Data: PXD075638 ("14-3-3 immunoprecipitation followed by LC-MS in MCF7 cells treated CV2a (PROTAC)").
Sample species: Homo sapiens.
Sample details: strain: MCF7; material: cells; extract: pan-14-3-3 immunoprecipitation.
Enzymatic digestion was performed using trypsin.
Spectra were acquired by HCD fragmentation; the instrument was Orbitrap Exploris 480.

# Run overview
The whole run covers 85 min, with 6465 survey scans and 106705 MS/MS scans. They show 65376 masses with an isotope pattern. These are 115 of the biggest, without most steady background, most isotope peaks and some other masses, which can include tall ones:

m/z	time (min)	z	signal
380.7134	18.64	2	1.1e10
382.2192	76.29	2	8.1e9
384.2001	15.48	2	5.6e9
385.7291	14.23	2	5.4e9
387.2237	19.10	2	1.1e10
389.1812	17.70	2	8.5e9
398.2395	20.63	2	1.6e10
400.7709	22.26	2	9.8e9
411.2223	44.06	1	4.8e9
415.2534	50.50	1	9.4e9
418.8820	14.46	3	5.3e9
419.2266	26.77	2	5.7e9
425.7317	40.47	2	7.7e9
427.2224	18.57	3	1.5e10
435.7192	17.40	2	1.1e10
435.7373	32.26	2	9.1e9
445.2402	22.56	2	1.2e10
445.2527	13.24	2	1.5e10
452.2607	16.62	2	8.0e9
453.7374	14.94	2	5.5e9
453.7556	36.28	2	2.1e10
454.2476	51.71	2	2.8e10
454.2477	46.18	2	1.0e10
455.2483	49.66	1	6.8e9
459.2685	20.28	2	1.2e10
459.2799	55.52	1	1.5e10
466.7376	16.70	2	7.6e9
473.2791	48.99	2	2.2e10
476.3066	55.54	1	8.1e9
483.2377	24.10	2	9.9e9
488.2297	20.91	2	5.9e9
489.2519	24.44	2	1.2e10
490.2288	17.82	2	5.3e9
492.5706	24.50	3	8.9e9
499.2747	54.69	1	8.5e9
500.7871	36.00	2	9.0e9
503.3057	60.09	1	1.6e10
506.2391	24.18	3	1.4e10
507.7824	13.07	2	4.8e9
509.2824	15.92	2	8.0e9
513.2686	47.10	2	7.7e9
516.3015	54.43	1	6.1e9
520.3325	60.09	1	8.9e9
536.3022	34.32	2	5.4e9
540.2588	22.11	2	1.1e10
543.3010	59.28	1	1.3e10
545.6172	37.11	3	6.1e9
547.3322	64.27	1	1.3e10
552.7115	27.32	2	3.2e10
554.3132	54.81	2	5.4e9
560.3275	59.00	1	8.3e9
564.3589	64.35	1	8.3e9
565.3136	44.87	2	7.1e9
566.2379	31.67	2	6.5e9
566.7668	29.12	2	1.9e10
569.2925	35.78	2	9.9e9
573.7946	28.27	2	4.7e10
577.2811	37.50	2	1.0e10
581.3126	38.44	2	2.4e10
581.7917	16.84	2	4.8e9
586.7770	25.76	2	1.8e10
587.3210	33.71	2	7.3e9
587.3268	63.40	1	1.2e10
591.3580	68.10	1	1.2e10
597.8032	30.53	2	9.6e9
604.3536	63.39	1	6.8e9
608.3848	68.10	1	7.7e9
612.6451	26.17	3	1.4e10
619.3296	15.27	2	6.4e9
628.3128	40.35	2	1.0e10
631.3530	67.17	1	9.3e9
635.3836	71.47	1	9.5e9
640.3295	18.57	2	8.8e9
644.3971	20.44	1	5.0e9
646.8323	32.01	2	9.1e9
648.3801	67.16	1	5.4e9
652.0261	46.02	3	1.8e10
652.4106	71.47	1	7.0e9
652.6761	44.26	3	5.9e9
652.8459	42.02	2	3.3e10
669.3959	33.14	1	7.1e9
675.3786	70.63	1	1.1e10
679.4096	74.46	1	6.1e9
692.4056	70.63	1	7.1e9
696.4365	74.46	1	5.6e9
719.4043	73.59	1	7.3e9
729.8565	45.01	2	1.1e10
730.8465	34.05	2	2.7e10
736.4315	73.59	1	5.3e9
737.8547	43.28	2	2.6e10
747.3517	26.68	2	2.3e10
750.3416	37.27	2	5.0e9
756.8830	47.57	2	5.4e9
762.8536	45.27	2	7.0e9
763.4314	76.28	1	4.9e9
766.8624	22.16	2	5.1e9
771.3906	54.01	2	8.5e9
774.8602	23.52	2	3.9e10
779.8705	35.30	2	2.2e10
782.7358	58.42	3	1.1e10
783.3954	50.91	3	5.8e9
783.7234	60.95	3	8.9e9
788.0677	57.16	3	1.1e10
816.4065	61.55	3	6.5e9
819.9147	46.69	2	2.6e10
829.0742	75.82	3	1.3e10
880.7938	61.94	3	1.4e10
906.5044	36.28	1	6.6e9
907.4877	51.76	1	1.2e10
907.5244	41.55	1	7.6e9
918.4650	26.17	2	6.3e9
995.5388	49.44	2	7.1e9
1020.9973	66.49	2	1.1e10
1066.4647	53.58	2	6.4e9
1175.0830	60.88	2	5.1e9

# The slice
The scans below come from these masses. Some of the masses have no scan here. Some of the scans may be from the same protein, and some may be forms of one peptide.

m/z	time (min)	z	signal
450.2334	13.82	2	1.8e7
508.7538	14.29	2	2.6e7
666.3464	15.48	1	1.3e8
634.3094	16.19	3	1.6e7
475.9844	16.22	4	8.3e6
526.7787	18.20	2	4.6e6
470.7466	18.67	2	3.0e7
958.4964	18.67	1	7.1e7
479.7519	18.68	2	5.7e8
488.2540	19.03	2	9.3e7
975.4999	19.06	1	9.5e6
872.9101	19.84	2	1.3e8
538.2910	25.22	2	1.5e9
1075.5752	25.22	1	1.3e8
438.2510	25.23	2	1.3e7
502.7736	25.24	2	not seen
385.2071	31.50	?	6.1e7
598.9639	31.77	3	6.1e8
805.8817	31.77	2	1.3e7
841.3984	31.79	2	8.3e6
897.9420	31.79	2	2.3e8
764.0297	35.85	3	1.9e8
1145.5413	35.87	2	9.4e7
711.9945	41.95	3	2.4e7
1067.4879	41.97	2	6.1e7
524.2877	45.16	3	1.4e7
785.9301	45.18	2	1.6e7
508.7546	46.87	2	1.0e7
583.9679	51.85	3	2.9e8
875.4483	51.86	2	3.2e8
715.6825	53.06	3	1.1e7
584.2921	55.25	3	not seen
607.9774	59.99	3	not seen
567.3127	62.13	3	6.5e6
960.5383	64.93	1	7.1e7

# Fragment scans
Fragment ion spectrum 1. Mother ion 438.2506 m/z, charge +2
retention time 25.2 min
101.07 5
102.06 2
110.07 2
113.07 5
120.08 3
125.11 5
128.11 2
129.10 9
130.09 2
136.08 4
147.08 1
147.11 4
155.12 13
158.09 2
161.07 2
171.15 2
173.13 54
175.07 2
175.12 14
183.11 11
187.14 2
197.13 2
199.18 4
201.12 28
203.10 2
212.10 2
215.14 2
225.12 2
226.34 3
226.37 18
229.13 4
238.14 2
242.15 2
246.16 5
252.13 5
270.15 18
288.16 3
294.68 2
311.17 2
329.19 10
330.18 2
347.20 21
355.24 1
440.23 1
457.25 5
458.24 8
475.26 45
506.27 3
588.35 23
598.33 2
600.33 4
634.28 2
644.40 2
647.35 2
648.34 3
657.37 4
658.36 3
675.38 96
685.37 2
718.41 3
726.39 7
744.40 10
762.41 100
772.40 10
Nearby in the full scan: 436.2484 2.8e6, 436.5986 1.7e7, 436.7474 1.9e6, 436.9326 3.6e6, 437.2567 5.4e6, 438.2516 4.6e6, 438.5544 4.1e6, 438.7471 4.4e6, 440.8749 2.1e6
Ranked matches:
1. LSSLQTAR | 99%
From: Myosin-14 (MYH14, Q7Z406)
Interpreted peaks:
- immonium Q, 101.07
- int. SS-CO, 147.08
- y1-NH3+, 158.09
- a2+, 173.13
- int. SS, 175.07
- y1+, 175.12
- b2-H2O+, 183.11
- b2+, 201.12
- y2-NH3+, 229.13
- y4++, 238.14
- int. LQ, 242.15
- y2+, 246.16
- b3-H2O+, 270.15
- b3+, 288.16
- y5++, 294.68
- y3-NH3+, 330.18
- y3+, 347.20
- y4-H2O+, 457.25
- y4-NH3+, 458.24
- y4+, 475.26
- y5+, 588.35
- y6-H2O+, 657.37
- y6+, 675.38
- y7-H2O+, 744.40
- y7+, 762.41

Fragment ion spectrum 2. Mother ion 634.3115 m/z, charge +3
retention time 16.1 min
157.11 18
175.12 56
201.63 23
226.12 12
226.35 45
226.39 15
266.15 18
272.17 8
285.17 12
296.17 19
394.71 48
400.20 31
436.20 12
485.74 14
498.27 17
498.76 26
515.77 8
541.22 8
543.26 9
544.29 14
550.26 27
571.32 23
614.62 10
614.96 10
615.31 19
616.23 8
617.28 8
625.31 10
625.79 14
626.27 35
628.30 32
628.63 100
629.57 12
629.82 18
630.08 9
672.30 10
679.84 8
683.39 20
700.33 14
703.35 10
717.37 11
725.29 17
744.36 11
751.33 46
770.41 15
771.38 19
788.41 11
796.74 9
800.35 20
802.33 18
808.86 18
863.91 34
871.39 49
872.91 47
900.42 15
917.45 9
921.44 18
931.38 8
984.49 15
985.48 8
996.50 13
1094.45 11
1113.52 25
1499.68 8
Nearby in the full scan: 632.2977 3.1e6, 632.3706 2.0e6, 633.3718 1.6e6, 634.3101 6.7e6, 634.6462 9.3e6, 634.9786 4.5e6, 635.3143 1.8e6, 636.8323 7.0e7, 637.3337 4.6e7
Ranked matches:
1. RQEEEAGALEAGEEARR | 99%
From: Myosin-14 (MYH14, Q7Z406)
Interpreted peaks:
- y1-H2O+, 157.11
- y1+, 175.12
- y3++, 201.63
- y4++, 266.15
- b2+, 285.17
- y7++, 394.71
- b8++, 436.20
- y9++, 515.77
- b4+, 543.26
- y12++, 615.31
- p-H2O+++, 628.30
- p-NH3+++, 628.63
- b5+, 672.30
- y13++, 679.84
- y6-NH3+, 700.33
- y6+, 717.37
- y14++, 744.36
- y7-NH3+, 771.38
- y7+, 788.41
- b7+, 800.35
- b16++, 863.91
- b8+, 871.39
- y16++, 872.91
- y8-NH3+, 900.42
- y8+, 917.45
- b9+, 984.49
- b10+, 1113.52
- b14+, 1499.68

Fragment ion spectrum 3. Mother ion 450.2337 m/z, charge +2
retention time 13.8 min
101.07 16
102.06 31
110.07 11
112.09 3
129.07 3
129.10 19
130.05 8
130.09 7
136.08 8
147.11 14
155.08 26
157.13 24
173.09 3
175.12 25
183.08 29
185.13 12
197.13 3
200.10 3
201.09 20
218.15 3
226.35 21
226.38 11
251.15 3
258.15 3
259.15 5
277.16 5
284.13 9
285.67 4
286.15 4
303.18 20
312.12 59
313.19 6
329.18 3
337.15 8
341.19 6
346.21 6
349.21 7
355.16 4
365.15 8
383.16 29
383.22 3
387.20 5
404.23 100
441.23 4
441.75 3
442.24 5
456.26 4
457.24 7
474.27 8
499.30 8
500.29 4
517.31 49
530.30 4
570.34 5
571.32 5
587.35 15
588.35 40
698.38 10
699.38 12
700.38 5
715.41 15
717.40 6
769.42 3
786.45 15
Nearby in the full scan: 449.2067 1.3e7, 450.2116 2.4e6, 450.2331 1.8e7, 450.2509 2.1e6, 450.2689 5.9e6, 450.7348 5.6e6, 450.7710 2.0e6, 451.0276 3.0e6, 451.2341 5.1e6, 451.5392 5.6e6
Ranked matches:
1. EAE[-18.0106]ALTQR | 80%
2. E[-18.0106]AEALTQR | 10%
Same sequence; the site is what is uncertain.
From: Myosin-14 (MYH14, Q7Z406)
Interpreted peaks for the leading candidate:
- immonium Q, 101.07
- a1+, 102.06
- immonium R-NH3, 112.09
- int. AL-CO, 157.13
- a2+, 173.09
- y1+, 175.12
- b2-H2O+, 183.08
- int. AL, 185.13
- b2+, 201.09
- a3+, 284.13
- y5-H2O++, 285.67
- y2-NH3+, 286.15
- y2+, 303.18
- b3+, 312.12
- y6-H2O++, 341.19
- a4+, 355.16
- b4-H2O+, 365.15
- b4+, 383.16
- y3-NH3+, 387.20
- y3+, 404.23
- p-H2O++, 441.23
- y4-H2O+, 499.30
- y4-NH3+, 500.29
- y4+, 517.31
- y5-H2O+, 570.34
- y5-NH3+, 571.32
- y5+, 588.35
- y6+, 699.38

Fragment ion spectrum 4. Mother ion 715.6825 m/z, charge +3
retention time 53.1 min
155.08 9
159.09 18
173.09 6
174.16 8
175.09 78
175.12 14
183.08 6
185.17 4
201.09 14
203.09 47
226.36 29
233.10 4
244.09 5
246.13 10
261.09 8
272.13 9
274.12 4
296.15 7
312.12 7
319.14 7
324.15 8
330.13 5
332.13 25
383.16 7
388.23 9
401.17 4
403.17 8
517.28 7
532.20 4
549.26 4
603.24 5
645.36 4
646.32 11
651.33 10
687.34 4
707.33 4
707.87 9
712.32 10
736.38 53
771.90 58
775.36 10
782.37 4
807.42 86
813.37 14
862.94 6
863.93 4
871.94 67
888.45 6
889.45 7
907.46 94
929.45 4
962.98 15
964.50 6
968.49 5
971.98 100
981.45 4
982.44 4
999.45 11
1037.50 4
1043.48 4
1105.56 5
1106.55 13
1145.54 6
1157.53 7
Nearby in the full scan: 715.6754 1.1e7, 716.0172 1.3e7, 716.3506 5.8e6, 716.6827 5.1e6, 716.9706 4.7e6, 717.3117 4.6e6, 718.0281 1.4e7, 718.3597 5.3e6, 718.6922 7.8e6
Ranked matches:
1. AMEAEAAGLREQLEEEAAAR | 99%
From: Myosin-14 (MYH14, Q7Z406)
Interpreted peaks:
- int. EA-CO, 173.09
- a2+, 175.09
- y1+, 175.12
- int. EA-H2O, 183.08
- int. EA, 201.09
- b2+, 203.09
- int. ME-CO, 233.10
- int. ME, 261.09
- int. AEA, 272.13
- int. EAE-H2O, 312.12
- int. EAE, 330.13
- b3+, 332.13
- y4+, 388.23
- int. EAEA, 401.17
- b4+, 403.17
- y5+, 517.28
- b6+, 603.24
- y6+, 646.32
- y11++, 651.33
- y12++, 707.87
- y13++, 736.38
- y14++, 771.90
- y7+, 775.36
- y15++, 807.42
- y16-H2O++, 862.94
- y16++, 871.94
- y8+, 888.45
- y8+ 13C, 889.45
- y17++, 907.46
- y18-H2O++, 962.98
- y18++, 971.98
- y19++, 1037.50
- y10+, 1145.54

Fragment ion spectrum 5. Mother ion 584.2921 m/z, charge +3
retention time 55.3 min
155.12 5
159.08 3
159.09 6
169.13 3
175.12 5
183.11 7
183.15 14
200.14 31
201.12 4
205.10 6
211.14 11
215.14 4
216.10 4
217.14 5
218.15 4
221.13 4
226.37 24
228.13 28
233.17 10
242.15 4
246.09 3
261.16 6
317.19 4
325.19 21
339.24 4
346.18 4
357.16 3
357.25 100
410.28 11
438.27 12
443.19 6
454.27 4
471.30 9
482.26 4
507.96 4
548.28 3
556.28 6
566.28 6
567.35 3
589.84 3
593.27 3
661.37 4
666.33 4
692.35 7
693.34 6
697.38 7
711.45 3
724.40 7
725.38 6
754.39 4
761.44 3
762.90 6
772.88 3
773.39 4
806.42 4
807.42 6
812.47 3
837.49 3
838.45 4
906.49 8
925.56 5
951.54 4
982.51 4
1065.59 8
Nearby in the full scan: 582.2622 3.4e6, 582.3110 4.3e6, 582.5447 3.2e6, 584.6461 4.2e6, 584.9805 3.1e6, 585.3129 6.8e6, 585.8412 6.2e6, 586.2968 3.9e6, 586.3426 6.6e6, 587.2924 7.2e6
Ranked matches: unknown

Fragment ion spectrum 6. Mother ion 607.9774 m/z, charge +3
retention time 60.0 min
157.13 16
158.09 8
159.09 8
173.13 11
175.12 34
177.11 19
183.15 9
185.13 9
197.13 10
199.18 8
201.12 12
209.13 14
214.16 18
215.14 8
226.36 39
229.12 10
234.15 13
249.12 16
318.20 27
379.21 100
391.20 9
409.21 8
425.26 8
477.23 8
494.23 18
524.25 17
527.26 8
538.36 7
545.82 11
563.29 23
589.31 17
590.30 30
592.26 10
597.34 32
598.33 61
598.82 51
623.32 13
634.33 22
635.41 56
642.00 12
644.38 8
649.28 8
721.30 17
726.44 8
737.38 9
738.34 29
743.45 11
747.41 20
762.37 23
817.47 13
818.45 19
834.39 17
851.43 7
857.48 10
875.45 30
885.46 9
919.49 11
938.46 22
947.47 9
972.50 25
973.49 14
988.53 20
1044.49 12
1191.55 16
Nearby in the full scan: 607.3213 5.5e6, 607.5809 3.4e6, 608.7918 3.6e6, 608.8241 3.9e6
Ranked matches:
1. KFEEDLLLLEDQN[+0.9840]SK | 75%
2. KFEEDLLLLEDQ[+0.9840]NSK | 10%
Same sequence; the site is what is uncertain.
From: Myosin-14 (MYH14, Q7Z406)
Interpreted peaks for the leading candidate:
- y2+, 234.15
- y4+, 477.23
- y5+, 592.26
- b5+, 649.28
- y6+, 721.30
- b12++, 737.38
- b6+, 762.37
- y7+, 834.39
- b7+, 875.45
- y8+, 947.47
- b8+, 988.53

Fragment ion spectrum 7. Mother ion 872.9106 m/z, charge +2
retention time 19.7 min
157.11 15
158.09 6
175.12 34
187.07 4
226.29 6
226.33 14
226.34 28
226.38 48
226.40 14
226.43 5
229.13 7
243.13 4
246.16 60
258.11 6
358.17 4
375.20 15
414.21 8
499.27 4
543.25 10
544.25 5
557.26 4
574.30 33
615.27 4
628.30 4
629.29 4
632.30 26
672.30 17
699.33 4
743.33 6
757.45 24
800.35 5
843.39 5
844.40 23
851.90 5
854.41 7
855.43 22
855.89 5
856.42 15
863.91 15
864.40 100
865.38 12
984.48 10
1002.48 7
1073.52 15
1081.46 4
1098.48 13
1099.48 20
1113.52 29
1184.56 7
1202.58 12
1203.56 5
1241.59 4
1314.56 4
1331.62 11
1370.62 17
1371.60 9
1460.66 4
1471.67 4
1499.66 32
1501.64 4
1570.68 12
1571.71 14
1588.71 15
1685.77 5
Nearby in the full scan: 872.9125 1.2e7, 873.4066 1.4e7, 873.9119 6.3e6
Relative to scan 2, the neutral mass is about 156.11 Da lighter. The peaks in common include scan 2's b4+, b5+, b7+, b9+, b10+, b14+ and y1+. Moved by the same mass: scan 2's y7+ to 632.30 (y6+ here).
Ranked matches:
1. RQEEEAGALEAGEEAR | 99%
From: Myosin-14 (MYH14, Q7Z406)
Interpreted peaks:
- y1-H2O+, 157.11
- y1-NH3+, 158.09
- y1+, 175.12
- int. GE, 187.07
- y2-NH3+, 229.13
- int. LE, 243.13
- y2+, 246.16
- int. QE, 258.11
- y3-NH3+, 358.17
- y3+, 375.20
- b3+, 414.21
- b4+, 543.25
- b10++, 557.26
- y6-NH3+, 615.27
- y6+, 632.30
- b5+, 672.30
- b6+, 743.33
- b7+, 800.35
- y8-H2O+, 856.42
- p-H2O++, 863.91
- p-NH3++, 864.40
- b9+, 984.48
- y10+, 1002.48
- y11+, 1073.52
- b10+, 1113.52
- b11+, 1184.56
- y12+, 1202.58
- b12+, 1241.59
- y13+, 1331.62
- b13+, 1370.62
- y14+, 1460.66
- a14+, 1471.67
- b14+, 1499.66
- b15+, 1570.68
- y15+, 1588.71

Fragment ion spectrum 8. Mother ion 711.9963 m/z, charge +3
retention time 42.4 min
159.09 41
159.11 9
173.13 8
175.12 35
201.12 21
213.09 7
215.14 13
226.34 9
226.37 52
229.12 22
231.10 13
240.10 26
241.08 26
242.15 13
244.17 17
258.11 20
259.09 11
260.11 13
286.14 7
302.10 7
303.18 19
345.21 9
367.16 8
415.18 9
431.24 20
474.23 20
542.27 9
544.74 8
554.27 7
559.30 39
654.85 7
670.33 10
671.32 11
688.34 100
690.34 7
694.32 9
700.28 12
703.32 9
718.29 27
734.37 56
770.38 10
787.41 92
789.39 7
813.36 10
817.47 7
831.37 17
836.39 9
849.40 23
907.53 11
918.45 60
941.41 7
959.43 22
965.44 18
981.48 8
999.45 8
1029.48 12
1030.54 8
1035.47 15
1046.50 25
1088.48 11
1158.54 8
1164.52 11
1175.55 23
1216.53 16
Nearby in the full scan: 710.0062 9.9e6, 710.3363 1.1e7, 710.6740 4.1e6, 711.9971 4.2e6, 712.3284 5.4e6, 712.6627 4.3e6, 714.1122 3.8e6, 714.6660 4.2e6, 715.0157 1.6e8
Ranked matches:
1. LDGESSELQEQMVEQQQR | 99%
From: Myosin-14 (MYH14, Q7Z406)
Interpreted peaks:
- y1+, 175.12
- a2+, 201.12
- b2+, 229.12
- int. QE-H2O, 240.10
- int. LQ, 242.15
- int. QE, 258.11
- int. QM, 260.11
- int. DGE, 302.10
- y2+, 303.18
- b4+, 415.18
- y3+, 431.24
- y4-NH3+, 542.27
- y4+, 559.30
- y5-H2O+, 670.33
- y5+, 688.34
- b7-H2O+, 700.28
- b7+, 718.29
- y6-NH3+, 770.38
- y6+, 787.41
- b8-H2O+, 813.36
- b8+, 831.37
- y7+, 918.45
- b9+, 959.43
- y8-NH3+, 1029.48
- y8+, 1046.50
- b10+, 1088.48
- y9+, 1175.55
- b11+, 1216.53

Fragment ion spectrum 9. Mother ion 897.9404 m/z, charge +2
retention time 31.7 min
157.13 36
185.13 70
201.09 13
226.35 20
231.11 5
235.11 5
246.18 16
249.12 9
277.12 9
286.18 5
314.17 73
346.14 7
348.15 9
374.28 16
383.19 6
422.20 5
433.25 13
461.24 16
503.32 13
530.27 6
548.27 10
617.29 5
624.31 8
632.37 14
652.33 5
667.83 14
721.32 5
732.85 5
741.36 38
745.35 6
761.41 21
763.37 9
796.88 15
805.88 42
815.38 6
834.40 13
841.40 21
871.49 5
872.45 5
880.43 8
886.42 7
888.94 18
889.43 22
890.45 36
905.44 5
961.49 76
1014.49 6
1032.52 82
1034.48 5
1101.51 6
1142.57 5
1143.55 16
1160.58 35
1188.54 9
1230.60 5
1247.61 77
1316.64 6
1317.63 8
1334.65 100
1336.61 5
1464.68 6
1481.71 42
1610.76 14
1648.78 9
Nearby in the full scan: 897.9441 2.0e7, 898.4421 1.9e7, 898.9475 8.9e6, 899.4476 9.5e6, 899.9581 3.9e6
Ranked matches:
1. LAEFSSQAAEEEEKVK | 99%
From: Myosin-14 (MYH14, Q7Z406)
Interpreted peaks:
- a2+, 157.13
- b2+, 185.13
- int. AE, 201.09
- int. FS, 235.11
- y2+, 246.18
- int. EF-CO, 249.12
- int. EF, 277.12
- a3+, 286.18
- b3+, 314.17
- int. AEF, 348.15
- y3+, 374.28
- a4+, 433.25
- b4+, 461.24
- y4+, 503.32
- b5+, 548.27
- b6-H2O+, 617.29
- y11++, 624.31
- y12++, 667.83
- y13-NH3++, 732.85
- y13++, 741.36
- b7-H2O+, 745.35
- y6+, 761.41
- b7+, 763.37
- y14-H2O++, 796.88
- y14++, 805.88
- b8+, 834.40
- y15++, 841.40
- p-H2O++, 888.94
- p-NH3++, 889.43
- y7+, 890.45
- b9+, 905.44
- y8+, 961.49
- y9+, 1032.52
- b10+, 1034.48
- y10-H2O+, 1142.57
- y10-NH3+, 1143.55
- y10+, 1160.58
- y11+, 1247.61
- y12-H2O+, 1316.64
- y12-NH3+, 1317.63
- y12+, 1334.65
- y13-NH3+, 1464.68
- y13+, 1481.71
- y14+, 1610.76
- b15+, 1648.78

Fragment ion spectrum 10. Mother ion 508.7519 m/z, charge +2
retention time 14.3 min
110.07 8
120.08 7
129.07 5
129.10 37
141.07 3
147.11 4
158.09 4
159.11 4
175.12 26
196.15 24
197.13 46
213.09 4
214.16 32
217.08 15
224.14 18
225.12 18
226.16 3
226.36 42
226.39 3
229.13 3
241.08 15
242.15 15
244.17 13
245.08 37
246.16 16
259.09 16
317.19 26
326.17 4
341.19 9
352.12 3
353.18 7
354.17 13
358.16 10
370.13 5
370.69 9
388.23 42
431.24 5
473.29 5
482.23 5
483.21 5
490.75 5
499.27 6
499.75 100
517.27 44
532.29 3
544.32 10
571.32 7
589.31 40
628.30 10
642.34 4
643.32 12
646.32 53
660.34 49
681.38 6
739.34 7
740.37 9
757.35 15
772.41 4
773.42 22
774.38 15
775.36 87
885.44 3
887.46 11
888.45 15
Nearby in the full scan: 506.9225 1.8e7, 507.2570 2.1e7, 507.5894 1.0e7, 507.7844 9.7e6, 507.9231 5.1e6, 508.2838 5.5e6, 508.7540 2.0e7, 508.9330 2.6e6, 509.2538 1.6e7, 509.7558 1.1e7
Compared with scan 4, this peptide measures about 1128.54 Da lighter. Recurring here: scan 4's y1+, y4+, y5+, y6+, y7+ and y8+.
Ranked matches:
1. QLEEEAAAR | 99%
From: Myosin-14 (MYH14, Q7Z406)
Interpreted peaks:
- y1-NH3+, 158.09
- y1+, 175.12
- a2+, 214.16
- b2-H2O+, 224.14
- b2-NH3+, 225.12
- y2-NH3+, 229.13
- int. EE-H2O, 241.08
- b2+, 242.15
- y2+, 246.16
- int. EE, 259.09
- y3+, 317.19
- b3-H2O+, 353.18
- b3-NH3+, 354.17
- y4+, 388.23
- b4-H2O+, 482.23
- b4-NH3+, 483.21
- p-H2O++, 499.75
- y5+, 517.27
- y6-H2O+, 628.30
- y6+, 646.32
- y7-H2O+, 757.35
- y7+, 775.36
- y8+, 888.45

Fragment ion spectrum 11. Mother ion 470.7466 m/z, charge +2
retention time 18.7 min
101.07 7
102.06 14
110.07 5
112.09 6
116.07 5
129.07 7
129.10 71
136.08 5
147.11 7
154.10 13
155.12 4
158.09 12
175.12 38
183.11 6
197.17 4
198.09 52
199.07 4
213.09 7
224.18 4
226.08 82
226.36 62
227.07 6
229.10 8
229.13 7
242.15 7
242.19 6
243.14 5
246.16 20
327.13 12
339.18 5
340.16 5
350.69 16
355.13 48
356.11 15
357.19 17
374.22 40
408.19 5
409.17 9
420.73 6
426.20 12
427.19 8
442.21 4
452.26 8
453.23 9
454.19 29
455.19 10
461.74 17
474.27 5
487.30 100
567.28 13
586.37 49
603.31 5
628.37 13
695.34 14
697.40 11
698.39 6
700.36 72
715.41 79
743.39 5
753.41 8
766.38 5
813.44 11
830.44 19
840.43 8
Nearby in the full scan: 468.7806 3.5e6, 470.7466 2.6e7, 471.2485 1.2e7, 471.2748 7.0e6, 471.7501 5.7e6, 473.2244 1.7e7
Ranked matches:
1. QD[-18.0106]EVLQAR | 70%
From: Myosin-14 (MYH14, Q7Z406), if the peptide is right
Interpreted peaks:
- a1+, 101.07
- immonium E, 102.06
- immonium R-NH3, 112.09
- y1-NH3+, 158.09
- y1+, 175.12
- a2+, 198.09
- int. D[-18.0106]E-CO, 199.07
- b2+, 226.08
- int. D[-18.0106]E, 227.07
- y2-NH3+, 229.13
- int. LQ, 242.15
- y2+, 246.16
- a3+, 327.13
- b3+, 355.13
- y3-NH3+, 357.19
- y3+, 374.22
- a4+, 426.20
- b4+, 454.19
- p-H2O++, 461.74
- y4+, 487.30
- b5+, 567.28
- y5+, 586.37
- b6+, 695.34
- y6-H2O+, 697.40
- y6-NH3+, 698.39
- y6+, 715.41
- b7+, 766.38

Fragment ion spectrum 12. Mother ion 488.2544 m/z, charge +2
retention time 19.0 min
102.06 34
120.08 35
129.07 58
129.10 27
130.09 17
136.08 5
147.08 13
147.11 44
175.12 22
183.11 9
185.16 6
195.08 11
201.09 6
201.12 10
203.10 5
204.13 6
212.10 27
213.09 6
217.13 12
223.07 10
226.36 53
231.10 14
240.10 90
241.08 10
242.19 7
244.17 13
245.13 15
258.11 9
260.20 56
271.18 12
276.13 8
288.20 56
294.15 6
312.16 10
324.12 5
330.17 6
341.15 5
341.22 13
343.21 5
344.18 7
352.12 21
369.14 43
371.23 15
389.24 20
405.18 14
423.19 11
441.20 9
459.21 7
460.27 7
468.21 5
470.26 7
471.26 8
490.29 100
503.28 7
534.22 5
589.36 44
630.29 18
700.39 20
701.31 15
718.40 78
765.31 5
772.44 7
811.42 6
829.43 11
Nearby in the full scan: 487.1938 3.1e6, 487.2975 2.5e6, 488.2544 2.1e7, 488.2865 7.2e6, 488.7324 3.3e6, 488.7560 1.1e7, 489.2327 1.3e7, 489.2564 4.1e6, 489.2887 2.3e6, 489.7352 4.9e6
Ranked matches:
1. EQEVTELK | 99%
From: Myosin-14 (MYH14, Q7Z406)
Interpreted peaks:
- a1+, 102.06
- y1-H2O+, 129.10
- y1-NH3+, 130.09
- y1+, 147.11
- int. VT-H2O, 183.11
- int. VT, 201.12
- int. TE-CO, 203.10
- int. TE-H2O, 213.09
- int. TE, 231.10
- b2-H2O+, 240.10
- y2-H2O+, 242.19
- b2+, 258.11
- y2+, 260.20
- int. EVT-H2O, 312.16
- int. EVT, 330.17
- int. TEL, 344.18
- b3-H2O+, 369.14
- y3-H2O+, 371.23
- y3+, 389.24
- int. EVTE, 459.21
- b4-H2O+, 468.21
- y4+, 490.29
- y5+, 589.36
- y6-H2O+, 700.39
- y6+, 718.40
- y7-NH3+, 829.43

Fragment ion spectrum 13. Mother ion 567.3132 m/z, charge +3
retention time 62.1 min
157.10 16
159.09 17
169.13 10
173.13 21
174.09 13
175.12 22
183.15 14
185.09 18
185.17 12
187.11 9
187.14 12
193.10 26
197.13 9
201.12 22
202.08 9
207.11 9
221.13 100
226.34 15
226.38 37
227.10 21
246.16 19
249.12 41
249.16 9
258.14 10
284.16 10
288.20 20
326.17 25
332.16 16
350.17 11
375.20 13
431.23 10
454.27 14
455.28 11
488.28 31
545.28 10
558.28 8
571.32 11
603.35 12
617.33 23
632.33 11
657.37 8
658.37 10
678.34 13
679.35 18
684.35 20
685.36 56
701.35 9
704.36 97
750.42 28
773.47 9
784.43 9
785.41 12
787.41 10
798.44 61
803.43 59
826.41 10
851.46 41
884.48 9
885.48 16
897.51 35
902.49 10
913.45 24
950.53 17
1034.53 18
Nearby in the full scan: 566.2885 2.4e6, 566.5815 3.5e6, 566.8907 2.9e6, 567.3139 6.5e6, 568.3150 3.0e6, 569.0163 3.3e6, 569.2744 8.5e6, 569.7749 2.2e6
Ranked matches:
1. K[+57.0215]QELELVVSELEAR | 30%
2. [+57.0215]-KQELELVVSELEAR | 20%
3. KQE[+57.0215]LELVVSELEAR | 10%
4. KQELE[+57.0215]LVVSELEAR | 10%
Same sequence; the site is what is uncertain.
From: Myosin-14 (MYH14, Q7Z406), if the peptide is right
Interpreted peaks for the leading candidate:
- y1+, 175.12
- y2+, 246.16
- y3+, 375.20
- y4+, 488.28
- y5+, 617.33
- b5+, 685.36
- y6+, 704.36
- y7-H2O+, 785.41
- b6+, 798.44
- y7+, 803.43
- y8-NH3+, 885.48
- b7+, 897.51
- y8+, 902.49

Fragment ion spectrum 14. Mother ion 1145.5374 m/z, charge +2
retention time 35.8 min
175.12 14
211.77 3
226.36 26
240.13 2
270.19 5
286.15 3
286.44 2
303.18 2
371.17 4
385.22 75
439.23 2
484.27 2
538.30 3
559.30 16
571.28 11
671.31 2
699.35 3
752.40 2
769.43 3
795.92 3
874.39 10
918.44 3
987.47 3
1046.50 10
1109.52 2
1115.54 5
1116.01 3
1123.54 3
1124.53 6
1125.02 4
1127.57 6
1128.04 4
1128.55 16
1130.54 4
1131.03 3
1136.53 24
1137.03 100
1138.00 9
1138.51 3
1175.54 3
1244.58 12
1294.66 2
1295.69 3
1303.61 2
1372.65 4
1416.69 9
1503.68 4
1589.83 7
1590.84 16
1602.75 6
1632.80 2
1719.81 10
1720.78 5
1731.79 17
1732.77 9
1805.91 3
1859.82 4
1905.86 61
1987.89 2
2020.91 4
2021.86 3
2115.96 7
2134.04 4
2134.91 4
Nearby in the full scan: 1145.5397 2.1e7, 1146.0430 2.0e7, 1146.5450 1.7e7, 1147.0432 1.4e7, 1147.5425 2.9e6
Compared with scan 8, this peptide measures about 156.09 Da heavier. Shared peaks include scan 8's y1+, y2+, y4+, y7+, y8+ and y9+. Moved by the same mass: that scan's b2+ to 385.22 (b3+ here), b4+ to 571.28 (b5+ here), b7+ to 874.39 (b8+ here), b8+ to 987.47 (b9+ here), b9+ to 1115.54 (b10+ here).
Ranked matches:
1. RLDGESSELQEQMVEQQQR | 99%
From: Myosin-14 (MYH14, Q7Z406)
Interpreted peaks:
- y1+, 175.12
- b2+, 270.19
- y2-NH3+, 286.15
- y2+, 303.18
- b3+, 385.22
- y4+, 559.30
- b5+, 571.28
- y5-NH3+, 671.31
- b8+, 874.39
- y7+, 918.44
- b9+, 987.47
- y8+, 1046.50
- b10+, 1115.54
- p-H2O++, 1136.53
- p-NH3++, 1137.03
- y9+, 1175.54
- b11+, 1244.58
- y10+, 1303.61
- b12+, 1372.65
- y11+, 1416.69
- b13+, 1503.68
- b14+, 1602.75
- y13+, 1632.80
- y14+, 1719.81
- b15+, 1731.79
- b16+, 1859.82
- y16+, 1905.86
- b17+, 1987.89
- y17+, 2020.91
- b18+, 2115.96

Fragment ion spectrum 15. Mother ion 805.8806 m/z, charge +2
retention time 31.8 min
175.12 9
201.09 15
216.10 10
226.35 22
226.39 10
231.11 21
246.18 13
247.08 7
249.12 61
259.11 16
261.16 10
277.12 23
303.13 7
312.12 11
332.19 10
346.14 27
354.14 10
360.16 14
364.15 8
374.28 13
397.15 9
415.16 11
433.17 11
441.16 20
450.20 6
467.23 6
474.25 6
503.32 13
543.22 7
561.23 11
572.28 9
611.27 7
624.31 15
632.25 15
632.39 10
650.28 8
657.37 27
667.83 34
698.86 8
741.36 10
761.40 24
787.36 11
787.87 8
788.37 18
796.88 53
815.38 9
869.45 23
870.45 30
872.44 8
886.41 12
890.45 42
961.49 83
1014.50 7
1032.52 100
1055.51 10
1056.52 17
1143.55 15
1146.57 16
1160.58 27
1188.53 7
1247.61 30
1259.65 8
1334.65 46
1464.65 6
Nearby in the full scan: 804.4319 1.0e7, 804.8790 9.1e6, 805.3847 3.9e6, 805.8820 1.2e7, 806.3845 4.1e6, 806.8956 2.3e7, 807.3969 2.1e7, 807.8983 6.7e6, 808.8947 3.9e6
Compared with scan 9, this peptide measures about 184.12 Da lighter. The two peak together, so the shorter may have broken off the longer in the ion source. The peaks in common include that scan's y8+, y9+, y10+, y11+, y11++, y12+, y12++ and y13++. Moved by the same mass: scan 9's b4+ to 277.12 (b2+ here), b5+ to 364.15 (b3+ here), b8+ to 650.28 (b6+ here), b15+ to 1464.65 (b13+ here).
Ranked matches:
1. EFSSQAAEEEEKVK | 99%
From: Myosin-14 (MYH14, Q7Z406)
Interpreted peaks:
- int. AE, 201.09
- int. SQ, 216.10
- y2+, 246.18
- a2+, 249.12
- b2-H2O+, 259.11
- b2+, 277.12
- int. SSQ, 303.13
- b3-H2O+, 346.14
- b3+, 364.15
- y3+, 374.28
- b4-H2O+, 433.17
- int. FSSQ, 450.20
- y4+, 503.32
- b5-H2O+, 561.23
- y10-NH3++, 572.28
- y11++, 624.31
- b6+, 650.28
- y12++, 667.83
- y13++, 741.36
- y6+, 761.40
- p-H2O++, 796.88
- y7-H2O+, 872.44
- y7+, 890.45
- y8+, 961.49
- y9+, 1032.52
- y10-NH3+, 1143.55
- y10+, 1160.58
- y11+, 1247.61
- y12+, 1334.65
- b13+, 1464.65

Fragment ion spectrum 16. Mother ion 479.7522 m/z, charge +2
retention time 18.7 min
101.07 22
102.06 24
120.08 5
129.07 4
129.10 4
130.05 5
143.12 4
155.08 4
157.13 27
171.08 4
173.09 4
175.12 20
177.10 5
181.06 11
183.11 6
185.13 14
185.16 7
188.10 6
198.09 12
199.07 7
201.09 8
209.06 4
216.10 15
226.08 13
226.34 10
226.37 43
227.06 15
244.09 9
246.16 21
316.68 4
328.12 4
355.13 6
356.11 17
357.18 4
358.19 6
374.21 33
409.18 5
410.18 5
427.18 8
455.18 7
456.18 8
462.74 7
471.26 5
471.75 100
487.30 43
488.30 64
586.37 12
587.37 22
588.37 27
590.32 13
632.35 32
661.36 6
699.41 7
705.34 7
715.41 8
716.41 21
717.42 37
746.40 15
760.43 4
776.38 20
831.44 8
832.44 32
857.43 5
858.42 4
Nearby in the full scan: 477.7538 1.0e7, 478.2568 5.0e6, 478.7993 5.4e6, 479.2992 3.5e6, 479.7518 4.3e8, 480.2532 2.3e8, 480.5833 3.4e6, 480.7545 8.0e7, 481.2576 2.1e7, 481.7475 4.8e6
Ranked matches:
1. QDEVLQAR | 99%
From: Myosin-14 (MYH14, Q7Z406)
Interpreted peaks:
- a1+, 101.07
- immonium E, 102.06
- y1+, 175.12
- a2+, 216.10
- b2-H2O+, 226.08
- b2-NH3+, 227.06
- b2+, 244.09
- y2+, 246.16
- b3-H2O+, 355.13
- b3-NH3+, 356.11
- y3+, 374.21
- b4-NH3+, 455.18
- y4+, 487.30
- y5+, 586.37
- y6+, 715.41

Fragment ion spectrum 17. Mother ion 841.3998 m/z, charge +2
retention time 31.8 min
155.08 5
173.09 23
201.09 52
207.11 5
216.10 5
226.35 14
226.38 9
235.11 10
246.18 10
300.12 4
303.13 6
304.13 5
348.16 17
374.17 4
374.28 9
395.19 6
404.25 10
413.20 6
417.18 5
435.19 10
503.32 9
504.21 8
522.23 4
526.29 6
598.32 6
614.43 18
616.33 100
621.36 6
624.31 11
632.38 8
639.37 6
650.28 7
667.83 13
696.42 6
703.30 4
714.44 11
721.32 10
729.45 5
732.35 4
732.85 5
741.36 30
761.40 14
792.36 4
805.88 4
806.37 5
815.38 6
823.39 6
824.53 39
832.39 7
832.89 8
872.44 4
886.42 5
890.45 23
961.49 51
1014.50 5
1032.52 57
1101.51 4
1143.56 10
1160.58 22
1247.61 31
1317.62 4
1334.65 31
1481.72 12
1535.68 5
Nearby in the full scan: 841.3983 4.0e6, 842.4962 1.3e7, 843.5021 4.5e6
Compared with scan 15, the neutral mass is about 71.04 Da heavier. The two peak together, so the shorter may have broken off the longer in the ion source. The peaks in common include scan 15's y8+, y9+, y10+, y11+, y11++, y12+, y12++ and y13++. Shifted by that mass: that scan's b2+ to 348.16 (b3+ here), b3+ to 435.19 (b4+ here), b6+ to 721.32 (b7+ here), b13+ to 1535.68 (b14+ here).
Ranked matches:
1. AEFSSQAAEEEEKVK | 99%
From: Myosin-14 (MYH14, Q7Z406)
Interpreted peaks:
- a2+, 173.09
- b2+, 201.09
- int. FS-CO, 207.11
- int. SQ, 216.10
- int. FS, 235.11
- y2+, 246.18
- int. SSQ, 303.13
- b3+, 348.16
- y3+, 374.28
- b4-H2O+, 417.18
- b4+, 435.19
- y4+, 503.32
- b5-H2O+, 504.21
- y11++, 624.31
- b6+, 650.28
- y12++, 667.83
- b7-H2O+, 703.30
- b7+, 721.32
- y13-H2O++, 732.35
- y13-NH3++, 732.85
- y13++, 741.36
- y6+, 761.40
- b8+, 792.36
- y14++, 805.88
- p-H2O++, 832.39
- p-NH3++, 832.89
- y7-H2O+, 872.44
- y7+, 890.45
- y8+, 961.49
- y9+, 1032.52
- y10-NH3+, 1143.56
- y10+, 1160.58
- y11+, 1247.61
- y12-NH3+, 1317.62
- y12+, 1334.65
- y13+, 1481.72
- b14+, 1535.68

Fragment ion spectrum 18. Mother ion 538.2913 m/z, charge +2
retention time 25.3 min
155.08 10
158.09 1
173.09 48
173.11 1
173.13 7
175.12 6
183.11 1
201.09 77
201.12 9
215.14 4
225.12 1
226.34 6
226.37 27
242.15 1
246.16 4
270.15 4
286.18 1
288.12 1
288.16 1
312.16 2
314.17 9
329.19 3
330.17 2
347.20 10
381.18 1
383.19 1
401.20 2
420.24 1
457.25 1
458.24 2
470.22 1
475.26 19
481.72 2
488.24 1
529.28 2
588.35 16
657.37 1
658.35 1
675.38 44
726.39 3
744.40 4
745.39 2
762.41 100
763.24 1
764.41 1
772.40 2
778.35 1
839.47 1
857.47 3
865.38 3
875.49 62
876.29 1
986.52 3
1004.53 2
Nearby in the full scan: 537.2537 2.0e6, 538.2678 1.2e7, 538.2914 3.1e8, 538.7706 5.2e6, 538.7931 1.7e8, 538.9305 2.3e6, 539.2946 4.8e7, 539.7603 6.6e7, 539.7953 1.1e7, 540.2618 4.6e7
Against scan 1, the neutral mass is about 200.08 Da heavier. Recurring here: that scan's y1+, y2+, y3+, y4+, y5+, y6+ and y7+. Shifted by that mass: that scan's b2+ to 401.20 (b4+ here), b3+ to 488.24 (b5+ here).
Ranked matches:
1. AELSSLQTAR | 99%
From: Myosin-14 (MYH14, Q7Z406)
Interpreted peaks:
- y1-NH3+, 158.09
- a2+, 173.09
- int. LS-CO, 173.13
- y1+, 175.12
- int. LS-H2O, 183.11
- b2+, 201.09
- int. LS, 201.12
- int. LQ, 242.15
- y2+, 246.16
- int. LSS-H2O, 270.15
- a3+, 286.18
- int. LSS, 288.16
- b3+, 314.17
- y6-H2O++, 329.19
- y3-NH3+, 330.17
- y3+, 347.20
- b4-H2O+, 383.19
- b4+, 401.20
- y4-H2O+, 457.25
- y4-NH3+, 458.24
- b5-H2O+, 470.22
- y4+, 475.26
- b5+, 488.24
- p-H2O++, 529.28
- y5+, 588.35
- y6-H2O+, 657.37
- y6-NH3+, 658.35
- y6+, 675.38
- y7-H2O+, 744.40
- y7+, 762.41
- y8+, 875.49
- y9-H2O+, 986.52

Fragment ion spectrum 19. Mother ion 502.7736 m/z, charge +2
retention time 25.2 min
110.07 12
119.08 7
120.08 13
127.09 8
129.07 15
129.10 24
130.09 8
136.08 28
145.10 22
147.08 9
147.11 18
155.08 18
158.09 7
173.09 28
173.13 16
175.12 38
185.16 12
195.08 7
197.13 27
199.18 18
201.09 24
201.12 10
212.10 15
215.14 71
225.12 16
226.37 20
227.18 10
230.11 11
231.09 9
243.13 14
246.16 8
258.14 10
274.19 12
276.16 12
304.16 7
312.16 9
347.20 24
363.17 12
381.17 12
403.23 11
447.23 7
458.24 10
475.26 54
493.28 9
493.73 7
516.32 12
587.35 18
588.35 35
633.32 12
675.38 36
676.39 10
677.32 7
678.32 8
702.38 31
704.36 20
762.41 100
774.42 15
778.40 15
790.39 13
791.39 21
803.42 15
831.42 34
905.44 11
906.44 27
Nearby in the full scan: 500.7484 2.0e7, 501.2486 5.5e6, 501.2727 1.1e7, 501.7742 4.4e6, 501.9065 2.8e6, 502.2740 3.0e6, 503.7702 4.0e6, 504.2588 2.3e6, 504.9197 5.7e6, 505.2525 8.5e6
Relative to scan 18, the neutral mass is about 71.04 Da lighter. The peaks in common include scan 18's y1+, y2+, y3+, y4+, y5+, y6+ and y7+. Shifted by that mass: that scan's b3+ to 243.13 (b2+ here).
Ranked matches:
1. ELSSLQTAR | 99%
From: Myosin-14 (MYH14, Q7Z406)
Interpreted peaks:
- y1-NH3+, 158.09
- y1+, 175.12
- a2+, 215.14
- b2-H2O+, 225.12
- b2+, 243.13
- y2+, 246.16
- b3-H2O+, 312.16
- y3+, 347.20
- y4-NH3+, 458.24
- y4+, 475.26
- y5+, 588.35
- y6+, 675.38
- y7+, 762.41

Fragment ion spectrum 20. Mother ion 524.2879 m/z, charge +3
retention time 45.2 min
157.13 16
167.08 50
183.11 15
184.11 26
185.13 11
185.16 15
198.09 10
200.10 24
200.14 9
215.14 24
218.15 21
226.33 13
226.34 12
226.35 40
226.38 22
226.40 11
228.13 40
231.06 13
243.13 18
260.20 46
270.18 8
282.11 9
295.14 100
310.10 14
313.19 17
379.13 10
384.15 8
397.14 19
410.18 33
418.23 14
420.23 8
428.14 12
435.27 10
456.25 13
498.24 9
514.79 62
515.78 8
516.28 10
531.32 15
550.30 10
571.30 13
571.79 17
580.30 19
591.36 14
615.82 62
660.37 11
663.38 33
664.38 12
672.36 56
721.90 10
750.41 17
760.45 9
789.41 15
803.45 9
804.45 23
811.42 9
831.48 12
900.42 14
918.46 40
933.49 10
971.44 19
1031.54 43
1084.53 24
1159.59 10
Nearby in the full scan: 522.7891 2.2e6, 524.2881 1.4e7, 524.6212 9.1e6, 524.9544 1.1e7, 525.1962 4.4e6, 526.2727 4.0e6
Ranked matches:
1. AGVLAQLEEERDLK | 99%
From: Myosin-14 (MYH14, Q7Z406)
Interpreted peaks:
- a3+, 200.14
- b3+, 228.13
- y2+, 260.20
- int. GVL, 270.18
- int. LAQ, 313.19
- y8++, 516.28
- y9-H2O++, 571.30
- y9-NH3++, 571.79
- y9++, 580.30
- y10++, 615.82
- y5+, 660.37
- y11++, 672.36
- y12++, 721.90
- y13++, 750.41
- y6+, 789.41
- y7+, 918.46
- y8+, 1031.54
- y9+, 1159.59

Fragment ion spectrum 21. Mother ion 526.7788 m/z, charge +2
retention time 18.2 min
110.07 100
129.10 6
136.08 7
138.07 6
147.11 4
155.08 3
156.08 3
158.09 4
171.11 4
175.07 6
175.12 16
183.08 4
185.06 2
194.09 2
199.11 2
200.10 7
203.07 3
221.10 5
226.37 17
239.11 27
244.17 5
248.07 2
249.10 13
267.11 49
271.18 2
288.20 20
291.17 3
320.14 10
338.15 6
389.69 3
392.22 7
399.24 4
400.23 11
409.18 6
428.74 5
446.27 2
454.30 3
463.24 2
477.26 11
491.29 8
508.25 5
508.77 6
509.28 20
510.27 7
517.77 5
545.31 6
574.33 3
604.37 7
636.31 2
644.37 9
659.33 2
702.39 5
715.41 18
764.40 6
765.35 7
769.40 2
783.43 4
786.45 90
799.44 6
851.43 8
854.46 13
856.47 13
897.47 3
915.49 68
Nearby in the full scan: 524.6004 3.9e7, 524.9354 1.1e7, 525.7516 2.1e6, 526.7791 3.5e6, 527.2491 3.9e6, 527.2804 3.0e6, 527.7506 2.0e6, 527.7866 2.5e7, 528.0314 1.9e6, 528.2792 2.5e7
Ranked matches:
1. HEAAVQELR | 99%
From: Myosin-14 (MYH14, Q7Z406)
Interpreted peaks:
- immonium H, 110.07
- y1-NH3+, 158.09
- int. AV, 171.11
- y1+, 175.12
- a2+, 239.11
- b2-H2O+, 249.10
- b2+, 267.11
- y2-NH3+, 271.18
- y2+, 288.20
- b3-H2O+, 320.14
- b3+, 338.15
- y3-H2O+, 399.24
- b4+, 409.18
- b5+, 508.25
- p-H2O++, 517.77
- y4+, 545.31
- b6+, 636.31
- y5+, 644.37
- y6+, 715.41
- b7+, 765.35
- y7+, 786.45
- y8-H2O+, 897.47
- y8+, 915.49

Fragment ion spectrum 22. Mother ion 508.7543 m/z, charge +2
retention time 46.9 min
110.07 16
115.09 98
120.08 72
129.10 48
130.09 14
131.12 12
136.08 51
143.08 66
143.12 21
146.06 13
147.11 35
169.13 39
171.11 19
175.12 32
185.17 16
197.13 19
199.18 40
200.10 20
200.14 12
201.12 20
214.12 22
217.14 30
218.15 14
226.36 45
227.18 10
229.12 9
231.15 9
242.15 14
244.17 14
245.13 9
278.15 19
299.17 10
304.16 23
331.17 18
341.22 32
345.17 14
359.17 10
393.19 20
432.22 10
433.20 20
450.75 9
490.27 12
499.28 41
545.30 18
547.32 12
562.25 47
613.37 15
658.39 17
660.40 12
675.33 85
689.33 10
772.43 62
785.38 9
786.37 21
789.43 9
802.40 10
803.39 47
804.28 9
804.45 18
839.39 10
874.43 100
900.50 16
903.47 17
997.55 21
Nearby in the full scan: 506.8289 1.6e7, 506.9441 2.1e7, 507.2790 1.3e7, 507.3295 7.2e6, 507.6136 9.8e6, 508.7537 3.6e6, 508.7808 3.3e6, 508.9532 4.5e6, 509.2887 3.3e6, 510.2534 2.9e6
Ranked matches:
1. [+43.0058]-VAQLEEER | 85%
From: Myosin-14 (MYH14, Q7Z406) (or a close relative)
Interpreted peaks:
- a1+, 115.09
- b1+, 143.08
- y1+, 175.12
- b2+, 214.12
- y2+, 304.16
- y6-H2O++, 393.19
- y3+, 433.20
- y4+, 562.25
- y5+, 675.33
- y6-H2O+, 785.38
- y6-NH3+, 786.37
- y6+, 803.39
- y7+, 874.43

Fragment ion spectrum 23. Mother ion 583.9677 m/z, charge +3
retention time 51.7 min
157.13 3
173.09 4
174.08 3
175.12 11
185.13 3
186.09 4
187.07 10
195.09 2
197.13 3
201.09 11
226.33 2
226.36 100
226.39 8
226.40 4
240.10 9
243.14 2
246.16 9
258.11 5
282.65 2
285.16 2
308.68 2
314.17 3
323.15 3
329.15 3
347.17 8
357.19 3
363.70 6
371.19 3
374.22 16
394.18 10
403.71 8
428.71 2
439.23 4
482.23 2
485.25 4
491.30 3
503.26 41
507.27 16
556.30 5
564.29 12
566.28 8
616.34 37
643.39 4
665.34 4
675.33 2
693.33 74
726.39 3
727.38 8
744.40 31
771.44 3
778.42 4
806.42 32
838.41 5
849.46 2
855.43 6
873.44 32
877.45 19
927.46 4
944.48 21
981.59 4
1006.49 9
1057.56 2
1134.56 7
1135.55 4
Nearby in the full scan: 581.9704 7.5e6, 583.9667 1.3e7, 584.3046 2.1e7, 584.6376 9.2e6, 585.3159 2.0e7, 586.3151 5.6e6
Ranked matches:
1. HGQALGELAEQLEQAR | 99%
From: Myosin-14 (MYH14, Q7Z406)
Interpreted peaks:
- int. AL-CO, 157.13
- int. AE-CO, 173.09
- y1+, 175.12
- int. AL, 185.13
- int. GQ, 186.09
- int. GE, 187.07
- b2+, 195.09
- int. AE, 201.09
- int. EQ-H2O, 240.10
- int. EL, 243.14
- y2+, 246.16
- int. EQ, 258.11
- b6++, 282.65
- y5++, 308.68
- int. ELA, 314.17
- b3+, 323.15
- int. AEQ, 329.15
- b7++, 347.17
- y6-H2O++, 363.70
- int. EQL, 371.19
- y3+, 374.22
- b4+, 394.18
- b8++, 403.71
- y7-NH3++, 428.71
- b9++, 439.23
- y4-H2O+, 485.25
- y4+, 503.26
- b5+, 507.27
- b6+, 564.29
- y5+, 616.34
- b7+, 693.33
- y6-H2O+, 726.39
- y6-NH3+, 727.38
- y6+, 744.40
- a8+, 778.42
- b8+, 806.42
- a9+, 849.46
- y7-H2O+, 855.43
- y7+, 873.44
- b9+, 877.45
- y8+, 944.48
- b10+, 1006.49
- y9+, 1057.56
- b11+, 1134.56

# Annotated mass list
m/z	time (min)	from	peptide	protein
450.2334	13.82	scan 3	EAE[-18.0106]ALTQR (site uncertain)	MYH14
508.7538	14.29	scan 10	QLEEEAAAR	MYH14
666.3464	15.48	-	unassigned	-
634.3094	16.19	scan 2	RQEEEAGALEAGEEARR	MYH14
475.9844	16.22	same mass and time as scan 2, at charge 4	RQEEEAGALEAGEEARR	MYH14
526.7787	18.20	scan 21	HEAAVQELR	MYH14
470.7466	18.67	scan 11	QD[-18.0106]EVLQAR (uncertain)	MYH14, if the peptide is right
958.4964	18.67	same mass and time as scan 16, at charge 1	QDEVLQAR	MYH14
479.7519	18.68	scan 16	QDEVLQAR	MYH14
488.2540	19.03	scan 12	EQEVTELK	MYH14
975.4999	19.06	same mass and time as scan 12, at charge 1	EQEVTELK	MYH14
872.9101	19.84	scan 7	RQEEEAGALEAGEEAR	MYH14
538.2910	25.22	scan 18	AELSSLQTAR	MYH14
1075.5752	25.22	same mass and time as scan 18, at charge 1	AELSSLQTAR	MYH14
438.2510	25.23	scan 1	LSSLQTAR	MYH14
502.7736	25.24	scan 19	ELSSLQTAR	MYH14
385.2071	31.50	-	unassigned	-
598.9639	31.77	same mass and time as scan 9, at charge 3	LAEFSSQAAEEEEKVK	MYH14
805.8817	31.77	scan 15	EFSSQAAEEEEKVK	MYH14
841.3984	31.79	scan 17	AEFSSQAAEEEEKVK	MYH14
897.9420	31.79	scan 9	LAEFSSQAAEEEEKVK	MYH14
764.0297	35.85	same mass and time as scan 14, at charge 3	RLDGESSELQEQMVEQQQR	MYH14
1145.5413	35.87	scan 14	RLDGESSELQEQMVEQQQR	MYH14
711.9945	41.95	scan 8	LDGESSELQEQMVEQQQR	MYH14
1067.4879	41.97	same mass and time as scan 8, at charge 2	LDGESSELQEQMVEQQQR	MYH14
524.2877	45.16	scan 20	AGVLAQLEEERDLK	MYH14
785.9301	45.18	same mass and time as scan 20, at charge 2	AGVLAQLEEERDLK	MYH14
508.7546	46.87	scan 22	[+43.0058]-VAQLEEER	MYH14 (or a close relative)
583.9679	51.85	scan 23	HGQALGELAEQLEQAR	MYH14
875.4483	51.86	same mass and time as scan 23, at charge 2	HGQALGELAEQLEQAR	MYH14
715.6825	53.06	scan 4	AMEAEAAGLREQLEEEAAAR	MYH14
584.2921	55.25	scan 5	unassigned	-
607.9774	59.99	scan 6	KFEEDLLLLEDQN[+0.9840]SK (site uncertain)	MYH14
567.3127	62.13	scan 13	K[+57.0215]QELELVVSELEAR (only a guess)	MYH14, if the peptide is right
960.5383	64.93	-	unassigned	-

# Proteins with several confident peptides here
- Scans 1, 2, 3, 4, 6, 7, 8, 9, 10, 12, 14, 15, 16, 17, 18, 19, 20, 21, 22 and 23: 20 peptides of Myosin-14 (MYH14, Q7Z406). These scans cover residues 789-802, 867-874, 899-906, 999-1013, 1025-1040, 1076-1094, 1190-1197, 1207-1215, 1218-1233, 1255-1264, 1357-1376, 1396-1412 and 1417-1424 of its 1995 residues. 1 of the peptides could also come from a close relative. Scans 11 and 13 may belong here too.